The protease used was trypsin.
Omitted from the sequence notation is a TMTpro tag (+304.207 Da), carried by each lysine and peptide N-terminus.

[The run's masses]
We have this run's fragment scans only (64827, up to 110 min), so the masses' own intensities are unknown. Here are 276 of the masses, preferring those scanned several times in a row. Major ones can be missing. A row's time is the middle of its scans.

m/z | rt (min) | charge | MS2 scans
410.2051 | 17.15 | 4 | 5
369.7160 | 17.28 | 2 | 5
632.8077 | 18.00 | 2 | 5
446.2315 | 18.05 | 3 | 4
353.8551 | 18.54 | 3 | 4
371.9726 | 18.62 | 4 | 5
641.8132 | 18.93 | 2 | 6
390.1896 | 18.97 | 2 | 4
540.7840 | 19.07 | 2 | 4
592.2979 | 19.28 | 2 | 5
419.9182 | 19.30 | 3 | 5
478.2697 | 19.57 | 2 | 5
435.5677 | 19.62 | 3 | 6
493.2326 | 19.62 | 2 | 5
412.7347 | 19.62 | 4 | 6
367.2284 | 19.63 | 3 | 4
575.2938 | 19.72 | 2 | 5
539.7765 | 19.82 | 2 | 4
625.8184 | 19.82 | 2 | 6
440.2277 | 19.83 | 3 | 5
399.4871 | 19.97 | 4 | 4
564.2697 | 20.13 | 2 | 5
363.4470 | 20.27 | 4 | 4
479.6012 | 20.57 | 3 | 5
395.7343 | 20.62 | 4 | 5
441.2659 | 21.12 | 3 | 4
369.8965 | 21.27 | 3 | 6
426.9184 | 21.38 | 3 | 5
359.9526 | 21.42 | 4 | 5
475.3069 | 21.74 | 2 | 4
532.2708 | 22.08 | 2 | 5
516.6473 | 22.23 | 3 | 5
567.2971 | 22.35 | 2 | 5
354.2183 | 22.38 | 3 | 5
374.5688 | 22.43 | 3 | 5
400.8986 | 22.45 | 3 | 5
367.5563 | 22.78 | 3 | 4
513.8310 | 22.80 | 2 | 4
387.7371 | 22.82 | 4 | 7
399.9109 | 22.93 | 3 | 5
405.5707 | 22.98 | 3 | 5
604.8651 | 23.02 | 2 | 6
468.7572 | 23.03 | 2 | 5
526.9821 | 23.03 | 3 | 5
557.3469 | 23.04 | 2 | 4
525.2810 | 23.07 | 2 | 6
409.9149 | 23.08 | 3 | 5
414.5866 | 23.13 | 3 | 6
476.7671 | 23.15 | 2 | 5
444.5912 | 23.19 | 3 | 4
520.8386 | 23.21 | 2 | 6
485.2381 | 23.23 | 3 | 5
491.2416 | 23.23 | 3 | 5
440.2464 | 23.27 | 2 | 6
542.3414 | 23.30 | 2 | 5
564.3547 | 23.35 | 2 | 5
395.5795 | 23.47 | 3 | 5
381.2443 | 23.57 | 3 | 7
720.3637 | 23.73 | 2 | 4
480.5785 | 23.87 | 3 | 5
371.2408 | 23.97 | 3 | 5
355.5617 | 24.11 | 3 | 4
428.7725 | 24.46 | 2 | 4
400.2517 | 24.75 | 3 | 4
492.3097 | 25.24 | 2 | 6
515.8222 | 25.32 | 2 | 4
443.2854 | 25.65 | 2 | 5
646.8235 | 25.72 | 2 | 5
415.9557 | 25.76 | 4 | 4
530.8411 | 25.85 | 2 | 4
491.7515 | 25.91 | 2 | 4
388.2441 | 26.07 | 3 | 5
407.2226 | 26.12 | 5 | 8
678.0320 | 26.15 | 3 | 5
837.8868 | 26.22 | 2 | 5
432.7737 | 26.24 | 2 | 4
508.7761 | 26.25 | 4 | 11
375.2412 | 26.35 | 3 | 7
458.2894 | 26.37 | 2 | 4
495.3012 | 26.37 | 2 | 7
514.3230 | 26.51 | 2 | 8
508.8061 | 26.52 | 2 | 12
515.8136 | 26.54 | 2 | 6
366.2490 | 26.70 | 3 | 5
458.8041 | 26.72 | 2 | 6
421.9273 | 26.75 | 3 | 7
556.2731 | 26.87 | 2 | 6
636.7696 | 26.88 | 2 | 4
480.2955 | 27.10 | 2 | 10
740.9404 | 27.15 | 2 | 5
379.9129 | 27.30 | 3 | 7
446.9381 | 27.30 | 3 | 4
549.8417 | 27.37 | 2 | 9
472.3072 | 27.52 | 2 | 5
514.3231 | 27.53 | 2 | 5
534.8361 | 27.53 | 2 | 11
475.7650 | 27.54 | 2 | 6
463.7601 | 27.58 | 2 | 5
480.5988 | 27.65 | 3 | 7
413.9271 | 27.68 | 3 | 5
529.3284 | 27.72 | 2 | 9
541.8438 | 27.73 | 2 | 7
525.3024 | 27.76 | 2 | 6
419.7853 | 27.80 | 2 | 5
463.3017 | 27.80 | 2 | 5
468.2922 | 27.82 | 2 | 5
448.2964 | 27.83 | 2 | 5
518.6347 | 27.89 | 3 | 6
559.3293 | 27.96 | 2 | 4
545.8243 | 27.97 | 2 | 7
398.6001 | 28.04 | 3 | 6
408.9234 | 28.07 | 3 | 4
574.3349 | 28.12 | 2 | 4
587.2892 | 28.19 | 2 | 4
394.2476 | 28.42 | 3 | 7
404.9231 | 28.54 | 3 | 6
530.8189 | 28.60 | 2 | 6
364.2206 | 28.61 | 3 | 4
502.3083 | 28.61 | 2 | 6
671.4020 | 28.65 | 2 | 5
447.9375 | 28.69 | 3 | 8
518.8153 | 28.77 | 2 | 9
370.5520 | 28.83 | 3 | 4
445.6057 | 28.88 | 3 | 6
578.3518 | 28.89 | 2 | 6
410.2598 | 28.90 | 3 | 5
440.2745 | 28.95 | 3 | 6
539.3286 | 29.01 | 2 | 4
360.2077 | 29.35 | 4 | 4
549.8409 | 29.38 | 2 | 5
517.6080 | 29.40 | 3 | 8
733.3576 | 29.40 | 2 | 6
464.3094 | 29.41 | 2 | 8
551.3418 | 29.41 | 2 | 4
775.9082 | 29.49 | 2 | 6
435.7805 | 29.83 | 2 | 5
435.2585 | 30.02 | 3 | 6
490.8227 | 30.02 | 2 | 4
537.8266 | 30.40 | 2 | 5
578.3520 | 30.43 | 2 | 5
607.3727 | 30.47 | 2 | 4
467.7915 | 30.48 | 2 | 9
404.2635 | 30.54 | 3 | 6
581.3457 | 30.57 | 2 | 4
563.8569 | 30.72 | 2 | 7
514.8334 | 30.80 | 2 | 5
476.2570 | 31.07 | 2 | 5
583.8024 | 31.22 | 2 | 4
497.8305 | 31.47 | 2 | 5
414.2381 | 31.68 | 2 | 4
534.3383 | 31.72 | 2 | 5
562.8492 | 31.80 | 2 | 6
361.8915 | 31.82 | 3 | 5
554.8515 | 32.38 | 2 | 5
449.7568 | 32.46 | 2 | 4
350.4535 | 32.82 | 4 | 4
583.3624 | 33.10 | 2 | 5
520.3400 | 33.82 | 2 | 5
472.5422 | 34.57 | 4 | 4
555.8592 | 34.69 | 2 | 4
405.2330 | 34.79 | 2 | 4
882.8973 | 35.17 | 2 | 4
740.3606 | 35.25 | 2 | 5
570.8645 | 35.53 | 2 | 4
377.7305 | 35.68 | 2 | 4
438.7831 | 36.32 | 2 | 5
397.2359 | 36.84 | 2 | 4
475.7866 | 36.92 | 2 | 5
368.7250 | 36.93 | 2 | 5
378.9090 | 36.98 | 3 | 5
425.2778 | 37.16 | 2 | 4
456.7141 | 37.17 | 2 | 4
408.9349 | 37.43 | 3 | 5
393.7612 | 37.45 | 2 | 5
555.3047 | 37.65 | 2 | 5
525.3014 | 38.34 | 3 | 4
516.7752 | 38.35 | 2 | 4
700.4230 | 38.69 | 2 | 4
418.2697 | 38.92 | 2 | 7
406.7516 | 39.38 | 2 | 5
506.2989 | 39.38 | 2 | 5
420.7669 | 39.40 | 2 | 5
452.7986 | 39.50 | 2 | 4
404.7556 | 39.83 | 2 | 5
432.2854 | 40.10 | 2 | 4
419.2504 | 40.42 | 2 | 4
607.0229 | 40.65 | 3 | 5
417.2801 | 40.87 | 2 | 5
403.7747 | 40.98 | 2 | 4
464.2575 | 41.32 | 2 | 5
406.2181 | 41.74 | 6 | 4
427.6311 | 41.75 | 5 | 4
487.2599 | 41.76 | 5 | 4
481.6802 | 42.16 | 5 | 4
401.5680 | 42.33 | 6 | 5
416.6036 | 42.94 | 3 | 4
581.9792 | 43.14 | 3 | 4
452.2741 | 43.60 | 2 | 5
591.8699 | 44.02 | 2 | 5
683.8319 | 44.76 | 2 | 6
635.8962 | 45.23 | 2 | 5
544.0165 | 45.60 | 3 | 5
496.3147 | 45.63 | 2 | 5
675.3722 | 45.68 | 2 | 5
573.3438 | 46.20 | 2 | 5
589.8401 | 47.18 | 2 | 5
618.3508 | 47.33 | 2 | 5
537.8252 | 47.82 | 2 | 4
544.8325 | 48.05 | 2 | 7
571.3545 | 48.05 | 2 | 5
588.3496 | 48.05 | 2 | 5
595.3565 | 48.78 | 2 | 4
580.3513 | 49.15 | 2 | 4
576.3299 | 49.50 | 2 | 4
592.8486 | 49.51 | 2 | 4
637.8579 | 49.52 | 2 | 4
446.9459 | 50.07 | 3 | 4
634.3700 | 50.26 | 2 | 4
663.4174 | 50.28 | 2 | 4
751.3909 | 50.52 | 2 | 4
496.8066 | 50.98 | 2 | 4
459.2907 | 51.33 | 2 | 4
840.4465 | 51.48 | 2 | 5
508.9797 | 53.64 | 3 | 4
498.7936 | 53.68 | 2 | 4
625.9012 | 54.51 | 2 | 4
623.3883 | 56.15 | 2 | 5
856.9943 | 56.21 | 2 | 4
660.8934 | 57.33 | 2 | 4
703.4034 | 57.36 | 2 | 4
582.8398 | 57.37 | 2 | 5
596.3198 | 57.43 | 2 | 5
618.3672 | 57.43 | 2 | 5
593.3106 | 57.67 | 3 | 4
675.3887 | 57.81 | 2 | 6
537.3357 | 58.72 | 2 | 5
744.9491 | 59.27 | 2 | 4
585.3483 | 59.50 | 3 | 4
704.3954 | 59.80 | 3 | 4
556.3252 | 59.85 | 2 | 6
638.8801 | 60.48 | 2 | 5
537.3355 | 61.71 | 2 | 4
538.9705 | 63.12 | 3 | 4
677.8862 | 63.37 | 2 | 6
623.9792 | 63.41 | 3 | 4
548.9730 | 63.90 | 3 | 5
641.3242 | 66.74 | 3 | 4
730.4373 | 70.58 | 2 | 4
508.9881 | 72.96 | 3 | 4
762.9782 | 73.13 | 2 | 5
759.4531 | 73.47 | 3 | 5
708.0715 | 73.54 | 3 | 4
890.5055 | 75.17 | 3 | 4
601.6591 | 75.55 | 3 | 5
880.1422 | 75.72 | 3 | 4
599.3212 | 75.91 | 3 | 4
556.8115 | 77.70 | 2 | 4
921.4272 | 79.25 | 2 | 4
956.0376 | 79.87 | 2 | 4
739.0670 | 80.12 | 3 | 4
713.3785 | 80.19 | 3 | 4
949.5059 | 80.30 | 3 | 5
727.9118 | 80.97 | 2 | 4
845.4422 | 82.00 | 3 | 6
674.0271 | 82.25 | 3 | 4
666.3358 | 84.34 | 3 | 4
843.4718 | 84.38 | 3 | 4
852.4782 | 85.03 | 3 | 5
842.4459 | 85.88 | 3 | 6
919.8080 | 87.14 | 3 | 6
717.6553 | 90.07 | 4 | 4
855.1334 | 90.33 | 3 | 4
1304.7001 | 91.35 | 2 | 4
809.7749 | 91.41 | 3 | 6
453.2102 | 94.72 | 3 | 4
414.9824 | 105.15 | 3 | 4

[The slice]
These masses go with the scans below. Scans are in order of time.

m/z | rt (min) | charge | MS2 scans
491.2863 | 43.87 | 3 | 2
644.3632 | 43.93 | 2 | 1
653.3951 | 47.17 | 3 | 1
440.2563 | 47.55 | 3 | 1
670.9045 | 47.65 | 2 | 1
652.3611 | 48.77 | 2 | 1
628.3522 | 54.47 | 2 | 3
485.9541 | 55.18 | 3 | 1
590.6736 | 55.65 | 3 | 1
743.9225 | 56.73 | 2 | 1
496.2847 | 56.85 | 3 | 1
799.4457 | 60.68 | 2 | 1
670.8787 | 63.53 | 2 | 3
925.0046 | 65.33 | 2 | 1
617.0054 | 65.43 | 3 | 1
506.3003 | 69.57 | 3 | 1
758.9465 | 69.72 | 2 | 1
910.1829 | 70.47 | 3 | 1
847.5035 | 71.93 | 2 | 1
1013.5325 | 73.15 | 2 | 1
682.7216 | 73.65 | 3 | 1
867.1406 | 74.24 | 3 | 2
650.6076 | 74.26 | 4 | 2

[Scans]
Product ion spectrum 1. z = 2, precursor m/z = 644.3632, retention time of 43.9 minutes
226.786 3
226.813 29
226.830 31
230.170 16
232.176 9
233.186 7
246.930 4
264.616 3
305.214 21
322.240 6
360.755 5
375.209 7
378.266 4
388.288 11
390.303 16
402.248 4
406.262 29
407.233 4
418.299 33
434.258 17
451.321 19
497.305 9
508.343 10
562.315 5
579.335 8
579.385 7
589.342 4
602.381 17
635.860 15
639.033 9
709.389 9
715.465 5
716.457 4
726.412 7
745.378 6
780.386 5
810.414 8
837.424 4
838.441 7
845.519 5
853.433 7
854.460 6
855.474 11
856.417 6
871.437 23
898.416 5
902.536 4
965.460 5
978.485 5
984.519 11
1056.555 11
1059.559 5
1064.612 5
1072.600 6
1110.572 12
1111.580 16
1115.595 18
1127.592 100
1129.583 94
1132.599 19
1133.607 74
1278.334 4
Top hit: EAGSMGK
Reliability: 90%
Peak identities:
226.786 3 ?
226.813 29 ?
226.830 31 ?
230.170 16 ?
232.176 9 ?
233.186 7 ?
246.930 4 ?
264.616 3 ?
305.214 21 tag ion
322.240 6 ?
360.755 5 ?
375.209 7 ?
378.266 4 ?
388.288 11 ?
390.303 16 ?
402.248 4 ?
406.262 29 a_1
407.233 4 ?
418.299 33 ?
434.258 17 b_1
451.321 19 y_1
497.305 9 ?
508.343 10 y_2
562.315 5 b_3
579.335 8 ?
579.385 7 ?
589.342 4 ?
602.381 17 ?
635.860 15 precursor-NH3 2+
639.033 9 ?
709.389 9 y_4-NH3
715.465 5 ?
716.457 4 ?
726.412 7 y_4
745.378 6 ?
780.386 5 b_5
810.414 8 ?
837.424 4 b_6
838.441 7 ?
845.519 5 ?
853.433 7 ?
854.460 6 y_6
855.474 11 ?
856.417 6 ?
871.437 23 ?
898.416 5 ?
902.536 4 ?
965.460 5 ?
978.485 5 ?
984.519 11 ?
1056.555 11 ?
1059.559 5 ?
1064.612 5 ?
1072.600 6 ?
1110.572 12 ?
1111.580 16 ?
1115.595 18 ?
1127.592 100 ?
1129.583 94 ?
1132.599 19 ?
1133.607 74 ?
1278.334 4 ?

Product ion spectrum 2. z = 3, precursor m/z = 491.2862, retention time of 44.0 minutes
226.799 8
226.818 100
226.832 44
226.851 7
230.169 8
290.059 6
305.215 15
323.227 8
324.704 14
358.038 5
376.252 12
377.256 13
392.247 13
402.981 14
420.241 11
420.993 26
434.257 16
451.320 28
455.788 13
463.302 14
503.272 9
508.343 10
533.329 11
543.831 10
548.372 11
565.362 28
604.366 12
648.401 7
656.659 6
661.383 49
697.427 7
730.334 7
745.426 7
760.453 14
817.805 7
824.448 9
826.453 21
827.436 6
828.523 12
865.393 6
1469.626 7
Top hit: EVAGVM[Oxidation]GGK
Reliability: 99%
Peak identities:
226.799 8 ?
226.818 100 ?
226.832 44 ?
226.851 7 ?
230.169 8 ?
290.059 6 ?
305.215 15 tag ion
323.227 8 ?
324.704 14 ?
358.038 5 ?
376.252 12 ?
377.256 13 ?
392.247 13 ?
402.981 14 ?
420.241 11 ?
420.993 26 ?
434.257 16 b_1
451.320 28 y_1
455.788 13 ?
463.302 14 ?
503.272 9 ?
508.343 10 y_2
533.329 11 b_2
543.831 10 ?
548.372 11 ?
565.362 28 y_3
604.366 12 b_3
648.401 7 y_4-CH4SO
656.659 6 ?
661.383 49 b_4
697.427 7 ?
730.334 7 ?
745.426 7 ?
760.453 14 b_5
817.805 7 ?
824.448 9 ?
826.453 21 ?
827.436 6 ?
828.523 12 ?
865.393 6 ?
1469.626 7 ?

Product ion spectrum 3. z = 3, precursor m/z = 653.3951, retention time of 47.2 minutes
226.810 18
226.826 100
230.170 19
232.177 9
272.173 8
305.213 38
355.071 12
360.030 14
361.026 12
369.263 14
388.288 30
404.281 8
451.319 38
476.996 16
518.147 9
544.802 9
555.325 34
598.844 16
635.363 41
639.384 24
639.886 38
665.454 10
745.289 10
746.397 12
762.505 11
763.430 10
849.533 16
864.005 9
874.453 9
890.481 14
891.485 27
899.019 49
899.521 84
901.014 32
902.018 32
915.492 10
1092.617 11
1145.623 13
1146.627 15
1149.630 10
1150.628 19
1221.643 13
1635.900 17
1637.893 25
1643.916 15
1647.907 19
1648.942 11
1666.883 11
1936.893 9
Top hit: KEGADSPTLK
Reliability: 99%
Peak identities:
226.810 18 ?
226.826 100 ?
230.170 19 ?
232.177 9 ?
272.173 8 ?
305.213 38 tag ion
355.071 12 ?
360.030 14 ?
361.026 12 ?
369.263 14 b_1 2+
388.288 30 ?
404.281 8 ?
451.319 38 y_1
476.996 16 ?
518.147 9 ?
544.802 9 ?
555.325 34 b_5 2+
598.844 16 b_6 2+
635.363 41 ?
639.384 24 ?
639.886 38 ?
665.454 10 y_3
745.289 10 ?
746.397 12 ?
762.505 11 y_4
763.430 10 ?
849.533 16 y_5
864.005 9 ?
874.453 9 ?
890.481 14 ?
891.485 27 ?
899.019 49 ?
899.521 84 ?
901.014 32 ?
902.018 32 ?
915.492 10 ?
1092.617 11 y_8
1145.623 13 ?
1146.627 15 ?
1149.630 10 ?
1150.628 19 ?
1221.643 13 y_9
1635.900 17 ?
1637.893 25 ?
1643.916 15 ?
1647.907 19 ?
1648.942 11 ?
1666.883 11 ?
1936.893 9 ?

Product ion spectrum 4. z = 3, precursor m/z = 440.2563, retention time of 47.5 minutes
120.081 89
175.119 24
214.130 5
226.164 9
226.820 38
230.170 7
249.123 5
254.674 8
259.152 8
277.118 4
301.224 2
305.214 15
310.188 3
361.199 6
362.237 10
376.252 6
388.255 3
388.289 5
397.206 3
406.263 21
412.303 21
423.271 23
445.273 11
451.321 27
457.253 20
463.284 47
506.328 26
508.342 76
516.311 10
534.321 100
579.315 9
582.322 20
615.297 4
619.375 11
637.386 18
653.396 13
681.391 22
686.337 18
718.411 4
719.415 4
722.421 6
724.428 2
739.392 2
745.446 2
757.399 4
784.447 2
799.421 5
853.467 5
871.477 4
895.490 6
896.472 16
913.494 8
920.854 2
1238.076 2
Top hit: TPIADRWR
Reliability: 95%
Peak identities:
120.081 89 ?
175.119 24 y_1
214.130 5 ?
226.164 9 ?
226.820 38 ?
230.170 7 ?
249.123 5 ?
254.674 8 ?
259.152 8 y_3 2+
277.118 4 ?
301.224 2 ?
305.214 15 tag ion
310.188 3 ?
361.199 6 y_2
362.237 10 ?
376.252 6 ?
388.255 3 ?
388.289 5 ?
397.206 3 ?
406.263 21 b_1
412.303 21 ?
423.271 23 ?
445.273 11 ?
451.321 27 ?
457.253 20 y_7 2+
463.284 47 ?
506.328 26 ?
508.342 76 ?
516.311 10 ?
534.321 100 ?
579.315 9 ?
582.322 20 ?
615.297 4 y_4-NH3
619.375 11 ?
637.386 18 ?
653.396 13 ?
681.391 22 ?
686.337 18 y_5-NH3
718.411 4 ?
719.415 4 ?
722.421 6 ?
724.428 2 ?
739.392 2 ?
745.446 2 ?
757.399 4 ?
784.447 2 b_5-H2O
799.421 5 y_6-NH3
853.467 5 ?
871.477 4 ?
895.490 6 y_7-H2O
896.472 16 y_7-NH3
913.494 8 y_7
920.854 2 ?
1238.076 2 ?

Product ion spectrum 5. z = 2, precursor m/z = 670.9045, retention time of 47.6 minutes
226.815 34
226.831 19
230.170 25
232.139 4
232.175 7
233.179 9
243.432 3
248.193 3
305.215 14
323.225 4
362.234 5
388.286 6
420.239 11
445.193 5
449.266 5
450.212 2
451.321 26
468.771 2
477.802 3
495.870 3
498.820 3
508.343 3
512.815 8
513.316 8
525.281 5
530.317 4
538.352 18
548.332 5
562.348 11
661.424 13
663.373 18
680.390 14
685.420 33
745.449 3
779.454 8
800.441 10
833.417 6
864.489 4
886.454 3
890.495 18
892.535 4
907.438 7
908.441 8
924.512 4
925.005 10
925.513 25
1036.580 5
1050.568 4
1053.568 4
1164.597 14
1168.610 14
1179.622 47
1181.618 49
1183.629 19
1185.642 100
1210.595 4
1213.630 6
Top hit: GSLVNDK
Reliability: 98%
Peak identities:
226.815 34 ?
226.831 19 ?
230.170 25 ?
232.139 4 ?
232.175 7 ?
233.179 9 ?
243.432 3 ?
248.193 3 ?
305.215 14 tag ion
323.225 4 ?
362.234 5 b_1
388.286 6 ?
420.239 11 ?
445.193 5 ?
449.266 5 b_2
450.212 2 ?
451.321 26 y_1
468.771 2 ?
477.802 3 ?
495.870 3 ?
498.820 3 ?
508.343 3 ?
512.815 8 ?
513.316 8 ?
525.281 5 ?
530.317 4 ?
538.352 18 ?
548.332 5 y_2-H2O
562.348 11 b_3
661.424 13 b_4
663.373 18 y_3-NH3
680.390 14 y_3
685.420 33 ?
745.449 3 ?
779.454 8 y_4
800.441 10 ?
833.417 6 ?
864.489 4 ?
886.454 3 ?
890.495 18 b_6
892.535 4 y_5
907.438 7 ?
908.441 8 ?
924.512 4 ?
925.005 10 ?
925.513 25 ?
1036.580 5 ?
1050.568 4 ?
1053.568 4 ?
1164.597 14 ?
1168.610 14 ?
1179.622 47 ?
1181.618 49 ?
1183.629 19 ?
1185.642 100 ?
1210.595 4 ?
1213.630 6 ?

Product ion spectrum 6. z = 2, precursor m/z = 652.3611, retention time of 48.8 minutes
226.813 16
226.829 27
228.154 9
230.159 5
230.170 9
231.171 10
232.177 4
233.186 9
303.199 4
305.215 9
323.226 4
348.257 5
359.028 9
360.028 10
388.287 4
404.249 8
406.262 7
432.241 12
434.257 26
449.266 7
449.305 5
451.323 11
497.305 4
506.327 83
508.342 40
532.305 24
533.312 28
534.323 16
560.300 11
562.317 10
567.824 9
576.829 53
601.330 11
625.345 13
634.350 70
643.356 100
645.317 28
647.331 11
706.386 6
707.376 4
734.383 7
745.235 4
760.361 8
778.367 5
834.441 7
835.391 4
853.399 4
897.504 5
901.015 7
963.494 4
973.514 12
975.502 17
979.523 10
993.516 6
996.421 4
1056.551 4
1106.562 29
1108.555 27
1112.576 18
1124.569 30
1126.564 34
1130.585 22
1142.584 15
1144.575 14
Relative to scan 1, this peptide measures about 16.00 Da heavier. The peaks in common include scan 1's b_1, b_3, y_1 and y_2.
Top hit: EAGSM[Oxidation]GK
Reliability: 95%
Peak identities:
226.813 16 ?
226.829 27 ?
228.154 9 ?
230.159 5 ?
230.170 9 ?
231.171 10 ?
232.177 4 ?
233.186 9 ?
303.199 4 ?
305.215 9 tag ion
323.226 4 ?
348.257 5 ?
359.028 9 ?
360.028 10 ?
388.287 4 ?
404.249 8 ?
406.262 7 a_1
432.241 12 ?
434.257 26 b_1
449.266 7 ?
449.305 5 ?
451.323 11 y_1
497.305 4 ?
506.327 83 ?
508.342 40 y_2
532.305 24 ?
533.312 28 ?
534.323 16 a_3
560.300 11 ?
562.317 10 b_3
567.824 9 ?
576.829 53 ?
601.330 11 ?
625.345 13 ?
634.350 70 ?
643.356 100 precursor-H2O 2+
645.317 28 ?
647.331 11 ?
706.386 6 ?
707.376 4 ?
734.383 7 ?
745.235 4 ?
760.361 8 ?
778.367 5 b_5-H2O
834.441 7 ?
835.391 4 b_6-H2O
853.399 4 b_6
897.504 5 ?
901.015 7 ?
963.494 4 ?
973.514 12 ?
975.502 17 ?
979.523 10 ?
993.516 6 ?
996.421 4 ?
1056.551 4 ?
1106.562 29 ?
1108.555 27 ?
1112.576 18 ?
1124.569 30 ?
1126.564 34 ?
1130.585 22 ?
1142.584 15 ?
1144.575 14 ?

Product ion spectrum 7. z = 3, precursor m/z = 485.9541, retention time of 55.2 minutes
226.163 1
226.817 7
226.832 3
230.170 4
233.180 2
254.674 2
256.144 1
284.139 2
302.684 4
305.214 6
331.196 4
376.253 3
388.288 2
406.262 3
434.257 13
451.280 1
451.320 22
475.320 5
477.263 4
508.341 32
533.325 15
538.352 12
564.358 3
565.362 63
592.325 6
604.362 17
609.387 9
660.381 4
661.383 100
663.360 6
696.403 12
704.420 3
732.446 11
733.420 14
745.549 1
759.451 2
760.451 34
Against scan 2, this peptide measures about 16.00 Da lighter. Recurring here: scan 2's b_1, b_2, b_3, b_4, b_5, y_1, y_2 and y_3.
Top hit: EVAGVMGGK
Reliability: 99%
Peak identities:
226.163 1 y_1 2+
226.817 7 ?
226.832 3 ?
230.170 4 ?
233.180 2 ?
254.674 2 y_2 2+
256.144 1 ?
284.139 2 ?
302.684 4 ?
305.214 6 tag ion
331.196 4 ?
376.253 3 ?
388.288 2 ?
406.262 3 a_1
434.257 13 b_1
451.280 1 ?
451.320 22 y_1
475.320 5 ?
477.263 4 ?
508.341 32 y_2
533.325 15 b_2
538.352 12 ?
564.358 3 ?
565.362 63 y_3
592.325 6 ?
604.362 17 b_3
609.387 9 ?
660.381 4 ?
661.383 100 b_4
663.360 6 ?
696.403 12 y_4
704.420 3 ?
732.446 11 ?
733.420 14 ?
745.549 1 ?
759.451 2 ?
760.451 34 b_5

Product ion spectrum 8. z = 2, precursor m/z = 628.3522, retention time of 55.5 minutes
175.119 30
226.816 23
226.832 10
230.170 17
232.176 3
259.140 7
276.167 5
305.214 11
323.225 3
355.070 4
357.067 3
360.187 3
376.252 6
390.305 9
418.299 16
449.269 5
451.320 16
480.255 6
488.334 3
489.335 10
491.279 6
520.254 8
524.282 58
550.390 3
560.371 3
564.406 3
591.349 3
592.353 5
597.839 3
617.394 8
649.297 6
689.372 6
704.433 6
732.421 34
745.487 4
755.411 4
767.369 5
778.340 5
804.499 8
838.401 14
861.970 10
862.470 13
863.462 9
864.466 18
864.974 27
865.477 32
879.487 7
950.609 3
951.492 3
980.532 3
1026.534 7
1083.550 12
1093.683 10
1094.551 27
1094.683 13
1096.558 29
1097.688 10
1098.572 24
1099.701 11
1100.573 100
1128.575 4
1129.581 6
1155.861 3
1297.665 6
Top hit: LAAGDFTTR
Reliability: 99%
Peak identities:
175.119 30 y_1
226.816 23 ?
226.832 10 ?
230.170 17 ?
232.176 3 ?
259.140 7 y_2-NH3
276.167 5 y_2
305.214 11 tag ion
323.225 3 ?
355.070 4 ?
357.067 3 ?
360.187 3 y_3-NH3
376.252 6 ?
390.305 9 a_1
418.299 16 b_1
449.269 5 ?
451.320 16 ?
480.255 6 ?
488.334 3 ?
489.335 10 b_2
491.279 6 ?
520.254 8 ?
524.282 58 y_4
550.390 3 ?
560.371 3 b_3
564.406 3 ?
591.349 3 ?
592.353 5 ?
597.839 3 ?
617.394 8 b_4
649.297 6 ?
689.372 6 ?
704.433 6 ?
732.421 34 b_5
745.487 4 ?
755.411 4 ?
767.369 5 y_7
778.340 5 ?
804.499 8 ?
838.401 14 y_8
861.970 10 ?
862.470 13 ?
863.462 9 ?
864.466 18 ?
864.974 27 ?
865.477 32 ?
879.487 7 b_6
950.609 3 ?
951.492 3 ?
980.532 3 b_7
1026.534 7 ?
1083.550 12 ?
1093.683 10 ?
1094.551 27 ?
1094.683 13 ?
1096.558 29 ?
1097.688 10 ?
1098.572 24 ?
1099.701 11 ?
1100.573 100 ?
1128.575 4 ?
1129.581 6 ?
1155.861 3 ?
1297.665 6 ?

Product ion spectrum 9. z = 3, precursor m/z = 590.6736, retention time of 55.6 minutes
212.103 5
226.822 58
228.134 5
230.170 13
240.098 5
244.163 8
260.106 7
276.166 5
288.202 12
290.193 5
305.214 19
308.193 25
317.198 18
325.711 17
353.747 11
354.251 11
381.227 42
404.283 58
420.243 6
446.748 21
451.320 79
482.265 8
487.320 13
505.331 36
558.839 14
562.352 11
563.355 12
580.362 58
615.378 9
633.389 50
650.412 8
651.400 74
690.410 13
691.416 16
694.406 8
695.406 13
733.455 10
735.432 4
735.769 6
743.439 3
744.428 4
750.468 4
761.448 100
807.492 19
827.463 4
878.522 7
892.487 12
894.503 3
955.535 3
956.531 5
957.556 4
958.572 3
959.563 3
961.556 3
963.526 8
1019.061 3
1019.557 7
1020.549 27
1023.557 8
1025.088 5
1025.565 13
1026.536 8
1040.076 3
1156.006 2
Top hit: VTQQMAGVAEK
Reliability: 99%
Peak identities:
212.103 5 ?
226.822 58 ?
228.134 5 int(AGV)
230.170 13 ?
240.098 5 ?
244.163 8 ?
260.106 7 int(QM)
276.166 5 ?
288.202 12 ?
290.193 5 ?
305.214 19 tag ion
308.193 25 ?
317.198 18 y_3-H2O 2+
325.711 17 ?
353.747 11 ?
354.251 11 ?
381.227 42 ?
404.283 58 b_1
420.243 6 ?
446.748 21 ?
451.320 79 y_1
482.265 8 ?
487.320 13 b_2-H2O
505.331 36 b_2
558.839 14 ?
562.352 11 y_2-H2O
563.355 12 ?
580.362 58 y_2
615.378 9 b_3-H2O
633.389 50 b_3
650.412 8 ?
651.400 74 y_3
690.410 13 ?
691.416 16 ?
694.406 8 ?
695.406 13 ?
733.455 10 a_4
735.432 4 ?
735.769 6 ?
743.439 3 b_4-H2O
744.428 4 b_4-NH3
750.468 4 y_4
761.448 100 b_4
807.492 19 y_5
827.463 4 ?
878.522 7 y_6
892.487 12 b_5
894.503 3 ?
955.535 3 ?
956.531 5 ?
957.556 4 ?
958.572 3 ?
959.563 3 ?
961.556 3 ?
963.526 8 b_6
1019.061 3 ?
1019.557 7 ?
1020.549 27 b_7
1023.557 8 ?
1025.088 5 ?
1025.565 13 ?
1026.536 8 ?
1040.076 3 ?
1156.006 2 ?

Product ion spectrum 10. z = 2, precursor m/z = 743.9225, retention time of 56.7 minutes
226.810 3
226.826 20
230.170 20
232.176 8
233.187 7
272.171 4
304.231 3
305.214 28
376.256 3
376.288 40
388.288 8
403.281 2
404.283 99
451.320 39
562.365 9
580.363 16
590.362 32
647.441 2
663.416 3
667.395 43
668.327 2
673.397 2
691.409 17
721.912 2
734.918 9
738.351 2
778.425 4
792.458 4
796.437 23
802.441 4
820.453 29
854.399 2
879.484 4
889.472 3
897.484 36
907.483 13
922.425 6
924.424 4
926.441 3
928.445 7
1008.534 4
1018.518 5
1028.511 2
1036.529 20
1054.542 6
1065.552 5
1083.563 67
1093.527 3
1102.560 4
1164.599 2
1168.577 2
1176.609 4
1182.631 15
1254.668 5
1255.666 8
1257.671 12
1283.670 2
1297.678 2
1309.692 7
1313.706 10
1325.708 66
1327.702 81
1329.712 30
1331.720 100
Top hit: VWTESEK
Reliability: 99%
Peak identities:
226.810 3 ?
226.826 20 ?
230.170 20 ?
232.176 8 ?
233.187 7 ?
272.171 4 ?
304.231 3 ?
305.214 28 tag ion
376.256 3 ?
376.288 40 a_1
388.288 8 ?
403.281 2 ?
404.283 99 b_1
451.320 39 y_1
562.365 9 a_2
580.363 16 y_2
590.362 32 b_2
647.441 2 ?
663.416 3 a_3
667.395 43 y_3
668.327 2 ?
673.397 2 b_3-H2O
691.409 17 b_3
721.912 2 ?
734.918 9 precursor-H2O 2+
738.351 2 ?
778.425 4 y_4-H2O
792.458 4 a_4
796.437 23 y_4
802.441 4 b_4-H2O
820.453 29 b_4
854.399 2 ?
879.484 4 a_5
889.472 3 b_5-H2O
897.484 36 y_5
907.483 13 b_5
922.425 6 ?
924.424 4 ?
926.441 3 ?
928.445 7 ?
1008.534 4 a_6
1018.518 5 b_6-H2O
1028.511 2 ?
1036.529 20 b_6
1054.542 6 ?
1065.552 5 y_6-H2O
1083.563 67 y_6
1093.527 3 ?
1102.560 4 ?
1164.599 2 ?
1168.577 2 ?
1176.609 4 ?
1182.631 15 ?
1254.668 5 ?
1255.666 8 ?
1257.671 12 ?
1283.670 2 ?
1297.678 2 ?
1309.692 7 ?
1313.706 10 ?
1325.708 66 ?
1327.702 81 ?
1329.712 30 ?
1331.720 100 ?

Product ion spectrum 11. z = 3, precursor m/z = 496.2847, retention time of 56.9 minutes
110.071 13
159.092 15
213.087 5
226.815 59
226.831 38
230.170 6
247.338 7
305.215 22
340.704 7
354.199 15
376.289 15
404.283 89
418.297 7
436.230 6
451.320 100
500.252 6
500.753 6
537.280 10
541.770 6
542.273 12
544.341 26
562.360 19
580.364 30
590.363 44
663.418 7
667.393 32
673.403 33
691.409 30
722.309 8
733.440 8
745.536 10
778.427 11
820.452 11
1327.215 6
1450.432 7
Same neutral mass as scan 10, at another charge and at about the same time. The peaks in common include that scan's b_1, b_2, b_3, b_4, y_1, y_2 and y_3.
Top hit: VWTESEK
Reliability: 99%
Peak identities:
110.071 13 ?
159.092 15 imm W
213.087 5 ?
226.815 59 ?
226.831 38 ?
230.170 6 ?
247.338 7 ?
305.215 22 tag ion
340.704 7 ?
354.199 15 ?
376.289 15 a_1
404.283 89 b_1
418.297 7 ?
436.230 6 ?
451.320 100 y_1
500.252 6 ?
500.753 6 ?
537.280 10 ?
541.770 6 ?
542.273 12 ?
544.341 26 ?
562.360 19 ?
580.364 30 y_2
590.363 44 b_2
663.418 7 a_3
667.393 32 y_3
673.403 33 b_3-H2O
691.409 30 b_3
722.309 8 ?
733.440 8 ?
745.536 10 ?
778.427 11 y_4-H2O
820.452 11 b_4
1327.215 6 ?
1450.432 7 ?

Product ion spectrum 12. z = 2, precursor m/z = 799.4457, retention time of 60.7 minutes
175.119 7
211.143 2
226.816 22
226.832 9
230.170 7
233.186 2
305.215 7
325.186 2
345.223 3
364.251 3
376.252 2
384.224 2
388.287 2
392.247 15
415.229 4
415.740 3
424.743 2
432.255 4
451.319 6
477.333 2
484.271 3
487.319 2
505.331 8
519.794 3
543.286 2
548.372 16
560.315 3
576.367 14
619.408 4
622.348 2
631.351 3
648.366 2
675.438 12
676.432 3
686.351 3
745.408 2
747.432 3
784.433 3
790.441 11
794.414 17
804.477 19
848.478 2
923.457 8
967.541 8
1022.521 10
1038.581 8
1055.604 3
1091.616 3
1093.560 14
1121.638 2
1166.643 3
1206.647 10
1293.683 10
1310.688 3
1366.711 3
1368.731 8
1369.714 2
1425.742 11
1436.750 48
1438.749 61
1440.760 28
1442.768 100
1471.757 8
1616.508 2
Top hit: SLAVEYAQSGIR
Reliability: 99%
Peak identities:
175.119 7 y_1
211.143 2 ?
226.816 22 ?
226.832 9 ?
230.170 7 ?
233.186 2 ?
305.215 7 tag ion
325.186 2 ?
345.223 3 y_3
364.251 3 a_1
376.252 2 ?
384.224 2 ?
388.287 2 ?
392.247 15 b_1
415.229 4 y_4-NH3
415.740 3 ?
424.743 2 ?
432.255 4 y_4
451.319 6 ?
477.333 2 a_2
484.271 3 ?
487.319 2 b_2-H2O
505.331 8 b_2
519.794 3 ?
543.286 2 y_5-NH3
548.372 16 a_3
560.315 3 y_5
576.367 14 b_3
619.408 4 ?
622.348 2 ?
631.351 3 y_6
648.366 2 ?
675.438 12 b_4
676.432 3 ?
686.351 3 ?
745.408 2 ?
747.432 3 ?
784.433 3 ?
790.441 11 precursor-H2O 2+
794.414 17 y_7
804.477 19 b_5
848.478 2 ?
923.457 8 y_8
967.541 8 b_6
1022.521 10 y_9
1038.581 8 b_7
1055.604 3 ?
1091.616 3 ?
1093.560 14 y_10
1121.638 2 ?
1166.643 3 b_8
1206.647 10 y_11
1293.683 10 ?
1310.688 3 b_10
1366.711 3 ?
1368.731 8 ?
1369.714 2 ?
1425.742 11 ?
1436.750 48 ?
1438.749 61 ?
1440.760 28 ?
1442.768 100 ?
1471.757 8 ?
1616.508 2 ?

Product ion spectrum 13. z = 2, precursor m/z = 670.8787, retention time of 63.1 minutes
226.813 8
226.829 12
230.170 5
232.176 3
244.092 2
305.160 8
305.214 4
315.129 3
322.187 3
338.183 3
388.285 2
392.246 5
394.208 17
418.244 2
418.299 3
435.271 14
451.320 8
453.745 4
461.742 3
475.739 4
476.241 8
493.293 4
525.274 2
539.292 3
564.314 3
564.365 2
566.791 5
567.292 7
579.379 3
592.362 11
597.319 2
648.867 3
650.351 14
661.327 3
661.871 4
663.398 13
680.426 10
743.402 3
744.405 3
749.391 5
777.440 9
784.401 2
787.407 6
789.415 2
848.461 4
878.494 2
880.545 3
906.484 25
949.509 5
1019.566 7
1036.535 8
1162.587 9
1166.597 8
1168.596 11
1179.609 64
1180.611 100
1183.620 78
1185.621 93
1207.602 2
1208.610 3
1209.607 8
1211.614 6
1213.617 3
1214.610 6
Top hit: STVANEIFR
Reliability: 99%
Peak identities:
226.813 8 ?
226.829 12 ?
230.170 5 ?
232.176 3 ?
244.092 2 ?
305.160 8 y_2-NH3
305.214 4 tag ion
315.129 3 ?
322.187 3 y_2
338.183 3 ?
388.285 2 ?
392.246 5 b_1
394.208 17 ?
418.244 2 y_3-NH3
418.299 3 ?
435.271 14 y_3
451.320 8 ?
453.745 4 ?
461.742 3 ?
475.739 4 ?
476.241 8 ?
493.293 4 b_2
525.274 2 ?
539.292 3 ?
564.314 3 y_4
564.365 2 a_3
566.791 5 ?
567.292 7 ?
579.379 3 ?
592.362 11 b_3
597.319 2 ?
648.867 3 ?
650.351 14 ?
661.327 3 y_5-NH3
661.871 4 precursor-H2O 2+
663.398 13 b_4
680.426 10 ?
743.402 3 ?
744.405 3 ?
749.391 5 y_6
777.440 9 b_5
784.401 2 ?
787.407 6 ?
789.415 2 ?
848.461 4 y_7
878.494 2 a_6
880.545 3 ?
906.484 25 b_6
949.509 5 y_8
1019.566 7 b_7
1036.535 8 ?
1162.587 9 ?
1166.597 8 ?
1168.596 11 ?
1179.609 64 ?
1180.611 100 ?
1183.620 78 ?
1185.621 93 ?
1207.602 2 ?
1208.610 3 ?
1209.607 8 ?
1211.614 6 ?
1213.617 3 ?
1214.610 6 ?

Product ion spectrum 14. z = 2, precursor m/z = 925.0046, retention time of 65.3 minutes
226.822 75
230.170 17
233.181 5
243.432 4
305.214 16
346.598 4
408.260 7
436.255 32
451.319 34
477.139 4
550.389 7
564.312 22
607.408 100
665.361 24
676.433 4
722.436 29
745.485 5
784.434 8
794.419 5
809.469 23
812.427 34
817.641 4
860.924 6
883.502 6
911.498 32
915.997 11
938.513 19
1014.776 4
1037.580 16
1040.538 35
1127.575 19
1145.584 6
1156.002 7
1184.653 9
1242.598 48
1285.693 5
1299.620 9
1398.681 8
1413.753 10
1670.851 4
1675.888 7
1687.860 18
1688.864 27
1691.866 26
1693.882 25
Top hit: MQTFVESN[Deamidated]GVK
Reliability: 99%
Peak identities:
226.822 75 ?
230.170 17 ?
233.181 5 ?
243.432 4 ?
305.214 16 tag ion
346.598 4 ?
408.260 7 a_1
436.255 32 b_1
451.319 34 y_1
477.139 4 ?
550.389 7 y_2
564.312 22 b_2
607.408 100 y_3
665.361 24 b_3
676.433 4 ?
722.436 29 y_4
745.485 5 ?
784.434 8 a_4
794.419 5 b_4-H2O
809.469 23 y_5
812.427 34 b_4
817.641 4 ?
860.924 6 ?
883.502 6 a_5
911.498 32 b_5
915.997 11 precursor-H2O 2+
938.513 19 y_6
1014.776 4 ?
1037.580 16 y_7
1040.538 35 b_6
1127.575 19 b_7
1145.584 6 ?
1156.002 7 ?
1184.653 9 y_8
1242.598 48 b_8
1285.693 5 y_9
1299.620 9 b_9
1398.681 8 b_10
1413.753 10 y_10
1670.851 4 ?
1675.888 7 ?
1687.860 18 ?
1688.864 27 ?
1691.866 26 ?
1693.882 25 ?

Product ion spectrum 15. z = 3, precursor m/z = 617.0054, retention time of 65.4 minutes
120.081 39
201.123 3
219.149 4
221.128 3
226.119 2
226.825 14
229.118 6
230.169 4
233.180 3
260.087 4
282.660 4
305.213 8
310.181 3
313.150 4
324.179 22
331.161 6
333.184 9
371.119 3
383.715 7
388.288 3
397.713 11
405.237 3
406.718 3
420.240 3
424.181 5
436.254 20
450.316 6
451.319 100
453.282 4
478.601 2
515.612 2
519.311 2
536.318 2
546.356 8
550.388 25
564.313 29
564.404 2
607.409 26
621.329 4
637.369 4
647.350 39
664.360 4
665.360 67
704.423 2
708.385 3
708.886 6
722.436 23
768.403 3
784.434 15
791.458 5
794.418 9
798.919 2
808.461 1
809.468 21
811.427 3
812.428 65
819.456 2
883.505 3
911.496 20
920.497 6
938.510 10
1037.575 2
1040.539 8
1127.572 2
Same neutral mass as scan 14, in a different charge state and at about the same time. Shared peaks include that scan's b_7, y_1, y_2, y_3, y_4, y_5, y_6 and y_7.
Top hit: MQTFVESN[Deamidated]GVK
Reliability: 99%
Peak identities:
120.081 39 imm F
201.123 3 int(VE-CO)
219.149 4 ?
221.128 3 ?
226.119 2 ?
226.825 14 ?
229.118 6 int(VE)
230.169 4 ?
233.180 3 ?
260.087 4 int(SN[Deamidated]G)
282.660 4 ?
305.213 8 tag ion
310.181 3 ?
313.150 4 ?
324.179 22 ?
331.161 6 ?
333.184 9 ?
371.119 3 ?
383.715 7 ?
388.288 3 ?
397.713 11 ?
405.237 3 y_5 2+
406.718 3 ?
420.240 3 ?
424.181 5 ?
436.254 20 b_1
450.316 6 ?
451.319 100 y_1
453.282 4 ?
478.601 2 ?
515.612 2 ?
519.311 2 ?
536.318 2 a_2
546.356 8 ?
550.388 25 y_2
564.313 29 b_2
564.404 2 ?
607.409 26 y_3
621.329 4 ?
637.369 4 a_3
647.350 39 b_3-H2O
664.360 4 ?
665.360 67 b_3
704.423 2 y_4-H2O
708.385 3 ?
708.886 6 ?
722.436 23 y_4
768.403 3 ?
784.434 15 a_4
791.458 5 y_5-H2O
794.418 9 b_4-H2O
798.919 2 ?
808.461 1 ?
809.468 21 y_5
811.427 3 ?
812.428 65 b_4
819.456 2 ?
883.505 3 a_5
911.496 20 b_5
920.497 6 y_6-H2O
938.510 10 y_6
1037.575 2 y_7
1040.539 8 b_6
1127.572 2 b_7

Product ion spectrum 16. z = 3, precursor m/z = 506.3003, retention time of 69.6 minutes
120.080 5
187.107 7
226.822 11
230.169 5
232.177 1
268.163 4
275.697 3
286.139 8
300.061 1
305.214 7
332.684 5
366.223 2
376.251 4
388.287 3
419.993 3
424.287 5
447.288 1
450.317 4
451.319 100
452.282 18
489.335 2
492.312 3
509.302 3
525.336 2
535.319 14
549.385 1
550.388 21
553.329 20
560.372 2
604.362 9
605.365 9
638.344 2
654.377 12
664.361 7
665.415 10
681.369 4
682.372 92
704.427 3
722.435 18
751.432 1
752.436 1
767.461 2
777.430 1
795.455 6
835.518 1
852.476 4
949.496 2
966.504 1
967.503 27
Top hit: FTELGDVK
Reliability: 99%
Peak identities:
120.080 5 imm F
187.107 7 ?
226.822 11 ?
230.169 5 ?
232.177 1 ?
268.163 4 ?
275.697 3 y_2 2+
286.139 8 int(LGD)
300.061 1 ?
305.214 7 tag ion
332.684 5 ?
366.223 2 ?
376.251 4 ?
388.287 3 ?
419.993 3 ?
424.287 5 a_1
447.288 1 ?
450.317 4 ?
451.319 100 y_1
452.282 18 b_1
489.335 2 ?
492.312 3 ?
509.302 3 ?
525.336 2 a_2
535.319 14 b_2-H2O
549.385 1 ?
550.388 21 y_2
553.329 20 b_2
560.372 2 ?
604.362 9 ?
605.365 9 ?
638.344 2 ?
654.377 12 a_3
664.361 7 b_3-H2O
665.415 10 y_3
681.369 4 ?
682.372 92 b_3
704.427 3 y_4-H2O
722.435 18 y_4
751.432 1 ?
752.436 1 ?
767.461 2 a_4
777.430 1 ?
795.455 6 b_4
835.518 1 y_5
852.476 4 b_5
949.496 2 b_6-H2O
966.504 1 ?
967.503 27 b_6

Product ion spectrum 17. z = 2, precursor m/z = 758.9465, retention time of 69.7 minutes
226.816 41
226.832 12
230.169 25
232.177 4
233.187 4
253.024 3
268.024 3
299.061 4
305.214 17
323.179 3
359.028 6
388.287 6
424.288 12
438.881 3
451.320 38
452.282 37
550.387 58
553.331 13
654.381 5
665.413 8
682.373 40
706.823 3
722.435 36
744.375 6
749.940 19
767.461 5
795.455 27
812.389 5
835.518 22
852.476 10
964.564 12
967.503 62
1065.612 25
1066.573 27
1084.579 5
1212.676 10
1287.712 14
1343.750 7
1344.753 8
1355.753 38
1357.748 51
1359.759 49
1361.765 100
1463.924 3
Same neutral mass as scan 16, in a different charge state and at about the same time. Shared peaks include that scan's b_4, b_5, b_6, y_1, y_2, y_3, y_4 and y_5.
Top hit: FTELGDVK
Reliability: 99%
Peak identities:
226.816 41 ?
226.832 12 ?
230.169 25 ?
232.177 4 ?
233.187 4 ?
253.024 3 ?
268.024 3 ?
299.061 4 ?
305.214 17 tag ion
323.179 3 ?
359.028 6 ?
388.287 6 ?
424.288 12 a_1
438.881 3 ?
451.320 38 y_1
452.282 37 b_1
550.387 58 y_2
553.331 13 b_2
654.381 5 a_3
665.413 8 y_3
682.373 40 b_3
706.823 3 ?
722.435 36 y_4
744.375 6 ?
749.940 19 precursor-H2O 2+
767.461 5 a_4
795.455 27 b_4
812.389 5 ?
835.518 22 y_5
852.476 10 b_5
964.564 12 y_6
967.503 62 b_6
1065.612 25 y_7
1066.573 27 b_7
1084.579 5 ?
1212.676 10 ?
1287.712 14 ?
1343.750 7 ?
1344.753 8 ?
1355.753 38 ?
1357.748 51 ?
1359.759 49 ?
1361.765 100 ?
1463.924 3 ?

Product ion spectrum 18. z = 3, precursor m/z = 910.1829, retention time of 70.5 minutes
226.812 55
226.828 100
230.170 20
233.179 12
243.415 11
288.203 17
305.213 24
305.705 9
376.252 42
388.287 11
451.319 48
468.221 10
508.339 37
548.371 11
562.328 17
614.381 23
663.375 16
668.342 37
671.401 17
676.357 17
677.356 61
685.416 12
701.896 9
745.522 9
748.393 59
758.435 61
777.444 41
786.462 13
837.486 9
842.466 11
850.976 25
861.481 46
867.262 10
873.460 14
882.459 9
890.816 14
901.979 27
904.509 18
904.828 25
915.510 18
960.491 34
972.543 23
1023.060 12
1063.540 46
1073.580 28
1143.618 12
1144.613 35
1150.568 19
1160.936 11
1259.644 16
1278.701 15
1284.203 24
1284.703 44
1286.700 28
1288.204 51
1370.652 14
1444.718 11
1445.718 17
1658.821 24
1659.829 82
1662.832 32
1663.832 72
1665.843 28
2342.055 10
Top hit: RSDKESLEFLETAYK
Reliability: 90%
Peak identities:
226.812 55 ?
226.828 100 ?
230.170 20 ?
233.179 12 ?
243.415 11 ?
288.203 17 ?
305.213 24 tag ion
305.705 9 ?
376.252 42 ?
388.287 11 ?
451.319 48 y_1
468.221 10 ?
508.339 37 ?
548.371 11 ?
562.328 17 ?
614.381 23 y_2
663.375 16 b_3
668.342 37 ?
671.401 17 ?
676.357 17 ?
677.356 61 ?
685.416 12 y_3
701.896 9 ?
745.522 9 ?
748.393 59 ?
758.435 61 ?
777.444 41 b_8 2+
786.462 13 y_4
837.486 9 ?
842.466 11 b_9-NH3 2+
850.976 25 b_9 2+
861.481 46 ?
867.262 10 ?
873.460 14 ?
882.459 9 ?
890.816 14 ?
901.979 27 ?
904.509 18 precursor-NH3 3+
904.828 25 ?
915.510 18 y_5
960.491 34 ?
972.543 23 ?
1023.060 12 ?
1063.540 46 ?
1073.580 28 ?
1143.618 12 ?
1144.613 35 ?
1150.568 19 ?
1160.936 11 ?
1259.644 16 ?
1278.701 15 ?
1284.203 24 ?
1284.703 44 ?
1286.700 28 y_8-H2O
1288.204 51 ?
1370.652 14 ?
1444.718 11 ?
1445.718 17 ?
1658.821 24 ?
1659.829 82 ?
1662.832 32 ?
1663.832 72 ?
1665.843 28 ?
2342.055 10 ?
Further peaks fit a co-eluting peptide: AWDAISDSYGK, 2+, precursor 910.99. Ions: y_2 508.339, b_2 562.328, y_3 671.401, b_3 677.356, b_4 748.393, y_4 758.435, b_5 861.481, y_5 873.460, y_6 960.491, b_7 1063.540, y_7 1073.580, y_8 1144.613, b_8 1150.568, y_9 1259.644, b_10 1370.652, y_10 1445.718

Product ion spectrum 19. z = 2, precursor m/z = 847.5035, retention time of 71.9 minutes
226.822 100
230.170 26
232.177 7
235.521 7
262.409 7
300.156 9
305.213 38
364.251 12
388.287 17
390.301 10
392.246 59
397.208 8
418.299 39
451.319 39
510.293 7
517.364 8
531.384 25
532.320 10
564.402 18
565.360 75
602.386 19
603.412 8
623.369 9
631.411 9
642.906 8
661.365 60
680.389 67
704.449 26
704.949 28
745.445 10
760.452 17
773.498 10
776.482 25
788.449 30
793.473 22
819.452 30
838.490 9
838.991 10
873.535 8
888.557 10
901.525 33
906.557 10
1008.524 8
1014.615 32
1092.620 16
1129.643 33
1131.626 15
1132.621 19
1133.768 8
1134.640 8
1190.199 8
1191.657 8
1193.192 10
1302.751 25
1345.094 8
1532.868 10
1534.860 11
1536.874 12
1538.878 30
Top hit: SPIGELIN[Deamidated]NK
Reliability: 99%
Peak identities:
226.822 100 ?
230.170 26 ?
232.177 7 ?
235.521 7 ?
262.409 7 ?
300.156 9 int(IGE)
305.213 38 tag ion
364.251 12 a_1
388.287 17 ?
390.301 10 ?
392.246 59 b_1
397.208 8 int(PIGE)
418.299 39 ?
451.319 39 y_1
510.293 7 int(PIGEL)
517.364 8 ?
531.384 25 ?
532.320 10 ?
564.402 18 ?
565.360 75 y_2
602.386 19 b_3
603.412 8 ?
623.369 9 ?
631.411 9 ?
642.906 8 ?
661.365 60 ?
680.389 67 y_3
704.449 26 ?
704.949 28 ?
745.445 10 ?
760.452 17 a_5
773.498 10 ?
776.482 25 ?
788.449 30 b_5
793.473 22 y_4
819.452 30 ?
838.490 9 precursor-H2O 2+
838.991 10 precursor-NH3 2+
873.535 8 a_6
888.557 10 ?
901.525 33 b_6
906.557 10 y_5
1008.524 8 ?
1014.615 32 b_7
1092.620 16 y_7
1129.643 33 b_8
1131.626 15 ?
1132.621 19 ?
1133.768 8 ?
1134.640 8 ?
1190.199 8 ?
1191.657 8 ?
1193.192 10 ?
1302.751 25 y_9
1345.094 8 ?
1532.868 10 ?
1534.860 11 ?
1536.874 12 ?
1538.878 30 ?

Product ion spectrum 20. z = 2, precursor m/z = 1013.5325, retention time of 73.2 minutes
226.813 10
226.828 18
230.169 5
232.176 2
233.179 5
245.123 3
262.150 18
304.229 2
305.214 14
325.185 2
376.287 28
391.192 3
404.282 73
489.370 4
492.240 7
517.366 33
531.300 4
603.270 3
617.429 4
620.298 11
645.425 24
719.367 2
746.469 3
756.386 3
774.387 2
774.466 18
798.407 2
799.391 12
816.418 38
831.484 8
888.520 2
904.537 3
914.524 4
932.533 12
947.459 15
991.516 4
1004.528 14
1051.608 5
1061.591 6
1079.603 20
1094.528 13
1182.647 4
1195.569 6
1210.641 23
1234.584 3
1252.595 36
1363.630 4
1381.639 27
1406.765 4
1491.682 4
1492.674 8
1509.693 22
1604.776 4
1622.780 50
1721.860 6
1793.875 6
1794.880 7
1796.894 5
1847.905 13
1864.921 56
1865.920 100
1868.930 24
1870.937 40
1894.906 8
Top hit: VLQEGTFMPVGATESR
Reliability: 99%
Peak identities:
226.813 10 ?
226.828 18 ?
230.169 5 ?
232.176 2 ?
233.179 5 ?
245.123 3 y_2-NH3
262.150 18 y_2
304.229 2 ?
305.214 14 tag ion
325.185 2 int(PVGA)
376.287 28 a_1
391.192 3 y_3
404.282 73 b_1
489.370 4 a_2
492.240 7 y_4
517.366 33 b_2
531.300 4 ?
603.270 3 y_6-NH3
617.429 4 a_3
620.298 11 y_6
645.425 24 b_3
719.367 2 y_7
746.469 3 a_4
756.386 3 ?
774.387 2 ?
774.466 18 b_4
798.407 2 y_8-H2O
799.391 12 y_8-NH3
816.418 38 y_8
831.484 8 b_5
888.520 2 ?
904.537 3 a_6
914.524 4 b_6-H2O
932.533 12 b_6
947.459 15 y_9
991.516 4 ?
1004.528 14 precursor-H2O 2+
1051.608 5 a_7
1061.591 6 b_7-H2O
1079.603 20 b_7
1094.528 13 y_10
1182.647 4 a_8
1195.569 6 y_11
1210.641 23 b_8
1234.584 3 y_12-H2O
1252.595 36 y_12
1363.630 4 y_13-H2O
1381.639 27 y_13
1406.765 4 b_10
1491.682 4 y_14-H2O
1492.674 8 y_14-NH3
1509.693 22 y_14
1604.776 4 y_15-H2O
1622.780 50 y_15
1721.860 6 ?
1793.875 6 ?
1794.880 7 ?
1796.894 5 ?
1847.905 13 ?
1864.921 56 ?
1865.920 100 ?
1868.930 24 ?
1870.937 40 ?
1894.906 8 ?

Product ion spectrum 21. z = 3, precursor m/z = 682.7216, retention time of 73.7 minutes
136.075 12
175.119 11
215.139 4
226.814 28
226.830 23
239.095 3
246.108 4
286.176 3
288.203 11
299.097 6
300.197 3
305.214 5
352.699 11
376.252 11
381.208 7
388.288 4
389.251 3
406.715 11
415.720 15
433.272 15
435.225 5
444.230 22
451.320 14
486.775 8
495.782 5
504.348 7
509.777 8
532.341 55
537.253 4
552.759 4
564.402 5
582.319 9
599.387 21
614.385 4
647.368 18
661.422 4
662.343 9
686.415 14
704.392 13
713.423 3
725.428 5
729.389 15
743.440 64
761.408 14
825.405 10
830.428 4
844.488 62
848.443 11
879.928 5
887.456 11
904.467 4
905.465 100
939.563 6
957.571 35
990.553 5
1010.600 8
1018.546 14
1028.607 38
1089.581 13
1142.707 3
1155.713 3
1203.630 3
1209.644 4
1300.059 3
Top hit: AGVN[Deamidated]GGSGIALTGSPITLR
Reliability: 99%
Peak identities:
136.075 12 ?
175.119 11 y_1
215.139 4 int(LT)
226.814 28 ?
226.830 23 ?
239.095 3 ?
246.108 4 int(TGS)
286.176 3 int(ALT)
288.203 11 y_2
299.097 6 ?
300.197 3 y_5 2+
305.214 5 tag ion
352.699 11 ?
376.252 11 b_1
381.208 7 ?
388.288 4 ?
389.251 3 y_3
406.715 11 ?
415.720 15 ?
433.272 15 b_2
435.225 5 ?
444.230 22 ?
451.320 14 ?
486.775 8 ?
495.782 5 ?
504.348 7 a_3
509.777 8 ?
532.341 55 b_3
537.253 4 ?
552.759 4 ?
564.402 5 ?
582.319 9 ?
599.387 21 y_5
614.385 4 ?
647.368 18 b_4
661.422 4 ?
662.343 9 ?
686.415 14 y_6
704.392 13 b_5
713.423 3 ?
725.428 5 y_7-H2O
729.389 15 ?
743.440 64 y_7
761.408 14 b_6
825.405 10 ?
830.428 4 b_7-H2O
844.488 62 y_8
848.443 11 b_7
879.928 5 ?
887.456 11 b_8-H2O
904.467 4 ?
905.465 100 b_8
939.563 6 y_9-H2O
957.571 35 y_9
990.553 5 a_9
1010.600 8 y_10-H2O
1018.546 14 b_9
1028.607 38 y_10
1089.581 13 b_10
1142.707 3 ?
1155.713 3 ?
1203.630 3 ?
1209.644 4 ?
1300.059 3 ?

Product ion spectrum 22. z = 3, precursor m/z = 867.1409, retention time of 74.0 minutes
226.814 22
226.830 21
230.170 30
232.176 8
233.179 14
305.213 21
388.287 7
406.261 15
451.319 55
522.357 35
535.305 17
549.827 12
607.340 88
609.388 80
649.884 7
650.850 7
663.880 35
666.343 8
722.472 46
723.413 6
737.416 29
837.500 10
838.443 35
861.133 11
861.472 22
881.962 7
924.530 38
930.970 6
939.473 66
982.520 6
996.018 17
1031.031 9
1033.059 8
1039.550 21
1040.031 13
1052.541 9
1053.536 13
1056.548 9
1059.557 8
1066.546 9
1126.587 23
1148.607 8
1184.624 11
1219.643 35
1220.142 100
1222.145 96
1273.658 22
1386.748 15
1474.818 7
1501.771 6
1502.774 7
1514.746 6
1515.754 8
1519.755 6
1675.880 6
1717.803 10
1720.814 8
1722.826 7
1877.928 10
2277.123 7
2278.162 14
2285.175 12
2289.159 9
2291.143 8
Top hit: TEMKDIFSDSDISAK
Reliability: 99%
Peak identities:
226.814 22 ?
226.830 21 ?
230.170 30 ?
232.176 8 ?
233.179 14 ?
305.213 21 tag ion
388.287 7 ?
406.261 15 b_1
451.319 55 y_1
522.357 35 y_2
535.305 17 b_2
549.827 12 b_4 2+
607.340 88 b_5 2+
609.388 80 y_3
649.884 7 ?
650.850 7 ?
663.880 35 b_6 2+
666.343 8 b_3
722.472 46 y_4
723.413 6 ?
737.416 29 b_7 2+
837.500 10 y_5
838.443 35 b_9 2+
861.133 11 precursor-H2O 3+
861.472 22 precursor-NH3 3+
881.962 7 b_10 2+
924.530 38 y_6
930.970 6 b_11-NH3 2+
939.473 66 b_11 2+
982.520 6 ?
996.018 17 b_12 2+
1031.031 9 ?
1033.059 8 y_13 2+
1039.550 21 y_7
1040.031 13 ?
1052.541 9 ?
1053.536 13 ?
1056.548 9 ?
1059.557 8 ?
1066.546 9 b_14-NH3 2+
1126.587 23 y_8
1148.607 8 ?
1184.624 11 ?
1219.643 35 ?
1220.142 100 ?
1222.145 96 ?
1273.658 22 y_9
1386.748 15 y_10
1474.818 7 ?
1501.771 6 y_11
1502.774 7 y_11 M+1
1514.746 6 ?
1515.754 8 ?
1519.755 6 ?
1675.880 6 b_9
1717.803 10 ?
1720.814 8 ?
1722.826 7 ?
1877.928 10 b_11
2277.123 7 ?
2278.162 14 ?
2285.175 12 ?
2289.159 9 ?
2291.143 8 ?

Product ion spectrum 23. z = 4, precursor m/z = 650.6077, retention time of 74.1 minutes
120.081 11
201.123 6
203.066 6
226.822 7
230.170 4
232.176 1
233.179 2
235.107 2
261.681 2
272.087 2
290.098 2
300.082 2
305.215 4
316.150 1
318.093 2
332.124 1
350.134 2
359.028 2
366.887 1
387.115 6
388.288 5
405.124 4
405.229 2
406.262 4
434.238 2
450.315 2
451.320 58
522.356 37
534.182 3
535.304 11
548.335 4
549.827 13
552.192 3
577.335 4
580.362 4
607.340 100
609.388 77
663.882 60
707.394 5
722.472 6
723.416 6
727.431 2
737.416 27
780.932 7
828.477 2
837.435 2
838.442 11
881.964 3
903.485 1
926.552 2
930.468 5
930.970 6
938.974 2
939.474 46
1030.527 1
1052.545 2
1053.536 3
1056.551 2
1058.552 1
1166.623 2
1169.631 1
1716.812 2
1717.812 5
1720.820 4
Same neutral mass as scan 22, at another charge and at about the same time. Recurring here: scan 22's b_7 2+, b_9 2+, b_10 2+, b_11 2+, y_1, y_2, y_3 and y_4.
Top hit: TEMKDIFSDSDISAK
Reliability: 99%
Peak identities:
120.081 11 imm F
201.123 6 int(IS)
203.066 6 int(SD)
226.822 7 ?
230.170 4 ?
232.176 1 ?
233.179 2 ?
235.107 2 int(FS)
261.681 2 y_2 2+
272.087 2 int(SDS-H2O)
290.098 2 int(SDS)
300.082 2 int(DSD-H2O)
305.215 4 tag ion
316.150 1 int(SDI)
318.093 2 int(DSD)
332.124 1 int(FSD-H2O)
350.134 2 int(FSD)
359.028 2 ?
366.887 1 ?
387.115 6 ?
388.288 5 ?
405.124 4 int(SDSD)
405.229 2 ?
406.262 4 b_1
434.238 2 ?
450.315 2 ?
451.320 58 y_1
522.356 37 y_2
534.182 3 ?
535.304 11 b_2
548.335 4 int(KD)
549.827 13 b_4 2+
552.192 3 ?
577.335 4 ?
580.362 4 ?
607.340 100 b_5 2+
609.388 77 y_3
663.882 60 b_6 2+
707.394 5 ?
722.472 6 y_4
723.416 6 ?
727.431 2 ?
737.416 27 b_7 2+
780.932 7 b_8 2+
828.477 2 ?
837.435 2 ?
838.442 11 b_9 2+
881.964 3 b_10 2+
903.485 1 ?
926.552 2 ?
930.468 5 b_11-H2O 2+
930.970 6 b_11-NH3 2+
938.974 2 ?
939.474 46 b_11 2+
1030.527 1 b_13-H2O 2+
1052.545 2 ?
1053.536 3 ?
1056.551 2 ?
1058.552 1 ?
1166.623 2 ?
1169.631 1 ?
1716.812 2 ?
1717.812 5 ?
1720.820 4 ?

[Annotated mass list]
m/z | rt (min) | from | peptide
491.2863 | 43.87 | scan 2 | EVAGVM[Oxidation]GGK
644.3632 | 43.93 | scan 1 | EAGSMGK
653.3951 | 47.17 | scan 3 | KEGADSPTLK
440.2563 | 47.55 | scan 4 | TPIADRWR
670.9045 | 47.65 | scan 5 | GSLVNDK
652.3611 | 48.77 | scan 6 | EAGSM[Oxidation]GK
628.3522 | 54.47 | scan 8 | LAAGDFTTR
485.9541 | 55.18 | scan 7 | EVAGVMGGK
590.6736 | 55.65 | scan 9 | VTQQMAGVAEK
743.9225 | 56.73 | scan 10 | VWTESEK
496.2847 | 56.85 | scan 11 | VWTESEK
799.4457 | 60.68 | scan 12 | SLAVEYAQSGIR
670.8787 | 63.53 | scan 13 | STVANEIFR
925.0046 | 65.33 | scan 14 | MQTFVESN[Deamidated]GVK
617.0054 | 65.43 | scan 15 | MQTFVESN[Deamidated]GVK
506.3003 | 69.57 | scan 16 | FTELGDVK
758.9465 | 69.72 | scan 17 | FTELGDVK
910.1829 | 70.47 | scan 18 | RSDKESLEFLETAYK
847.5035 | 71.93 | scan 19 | SPIGELIN[Deamidated]NK
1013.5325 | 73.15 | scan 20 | VLQEGTFMPVGATESR
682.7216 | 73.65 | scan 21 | AGVN[Deamidated]GGSGIALTGSPITLR
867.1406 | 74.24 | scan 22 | TEMKDIFSDSDISAK
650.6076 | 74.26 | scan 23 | TEMKDIFSDSDISAK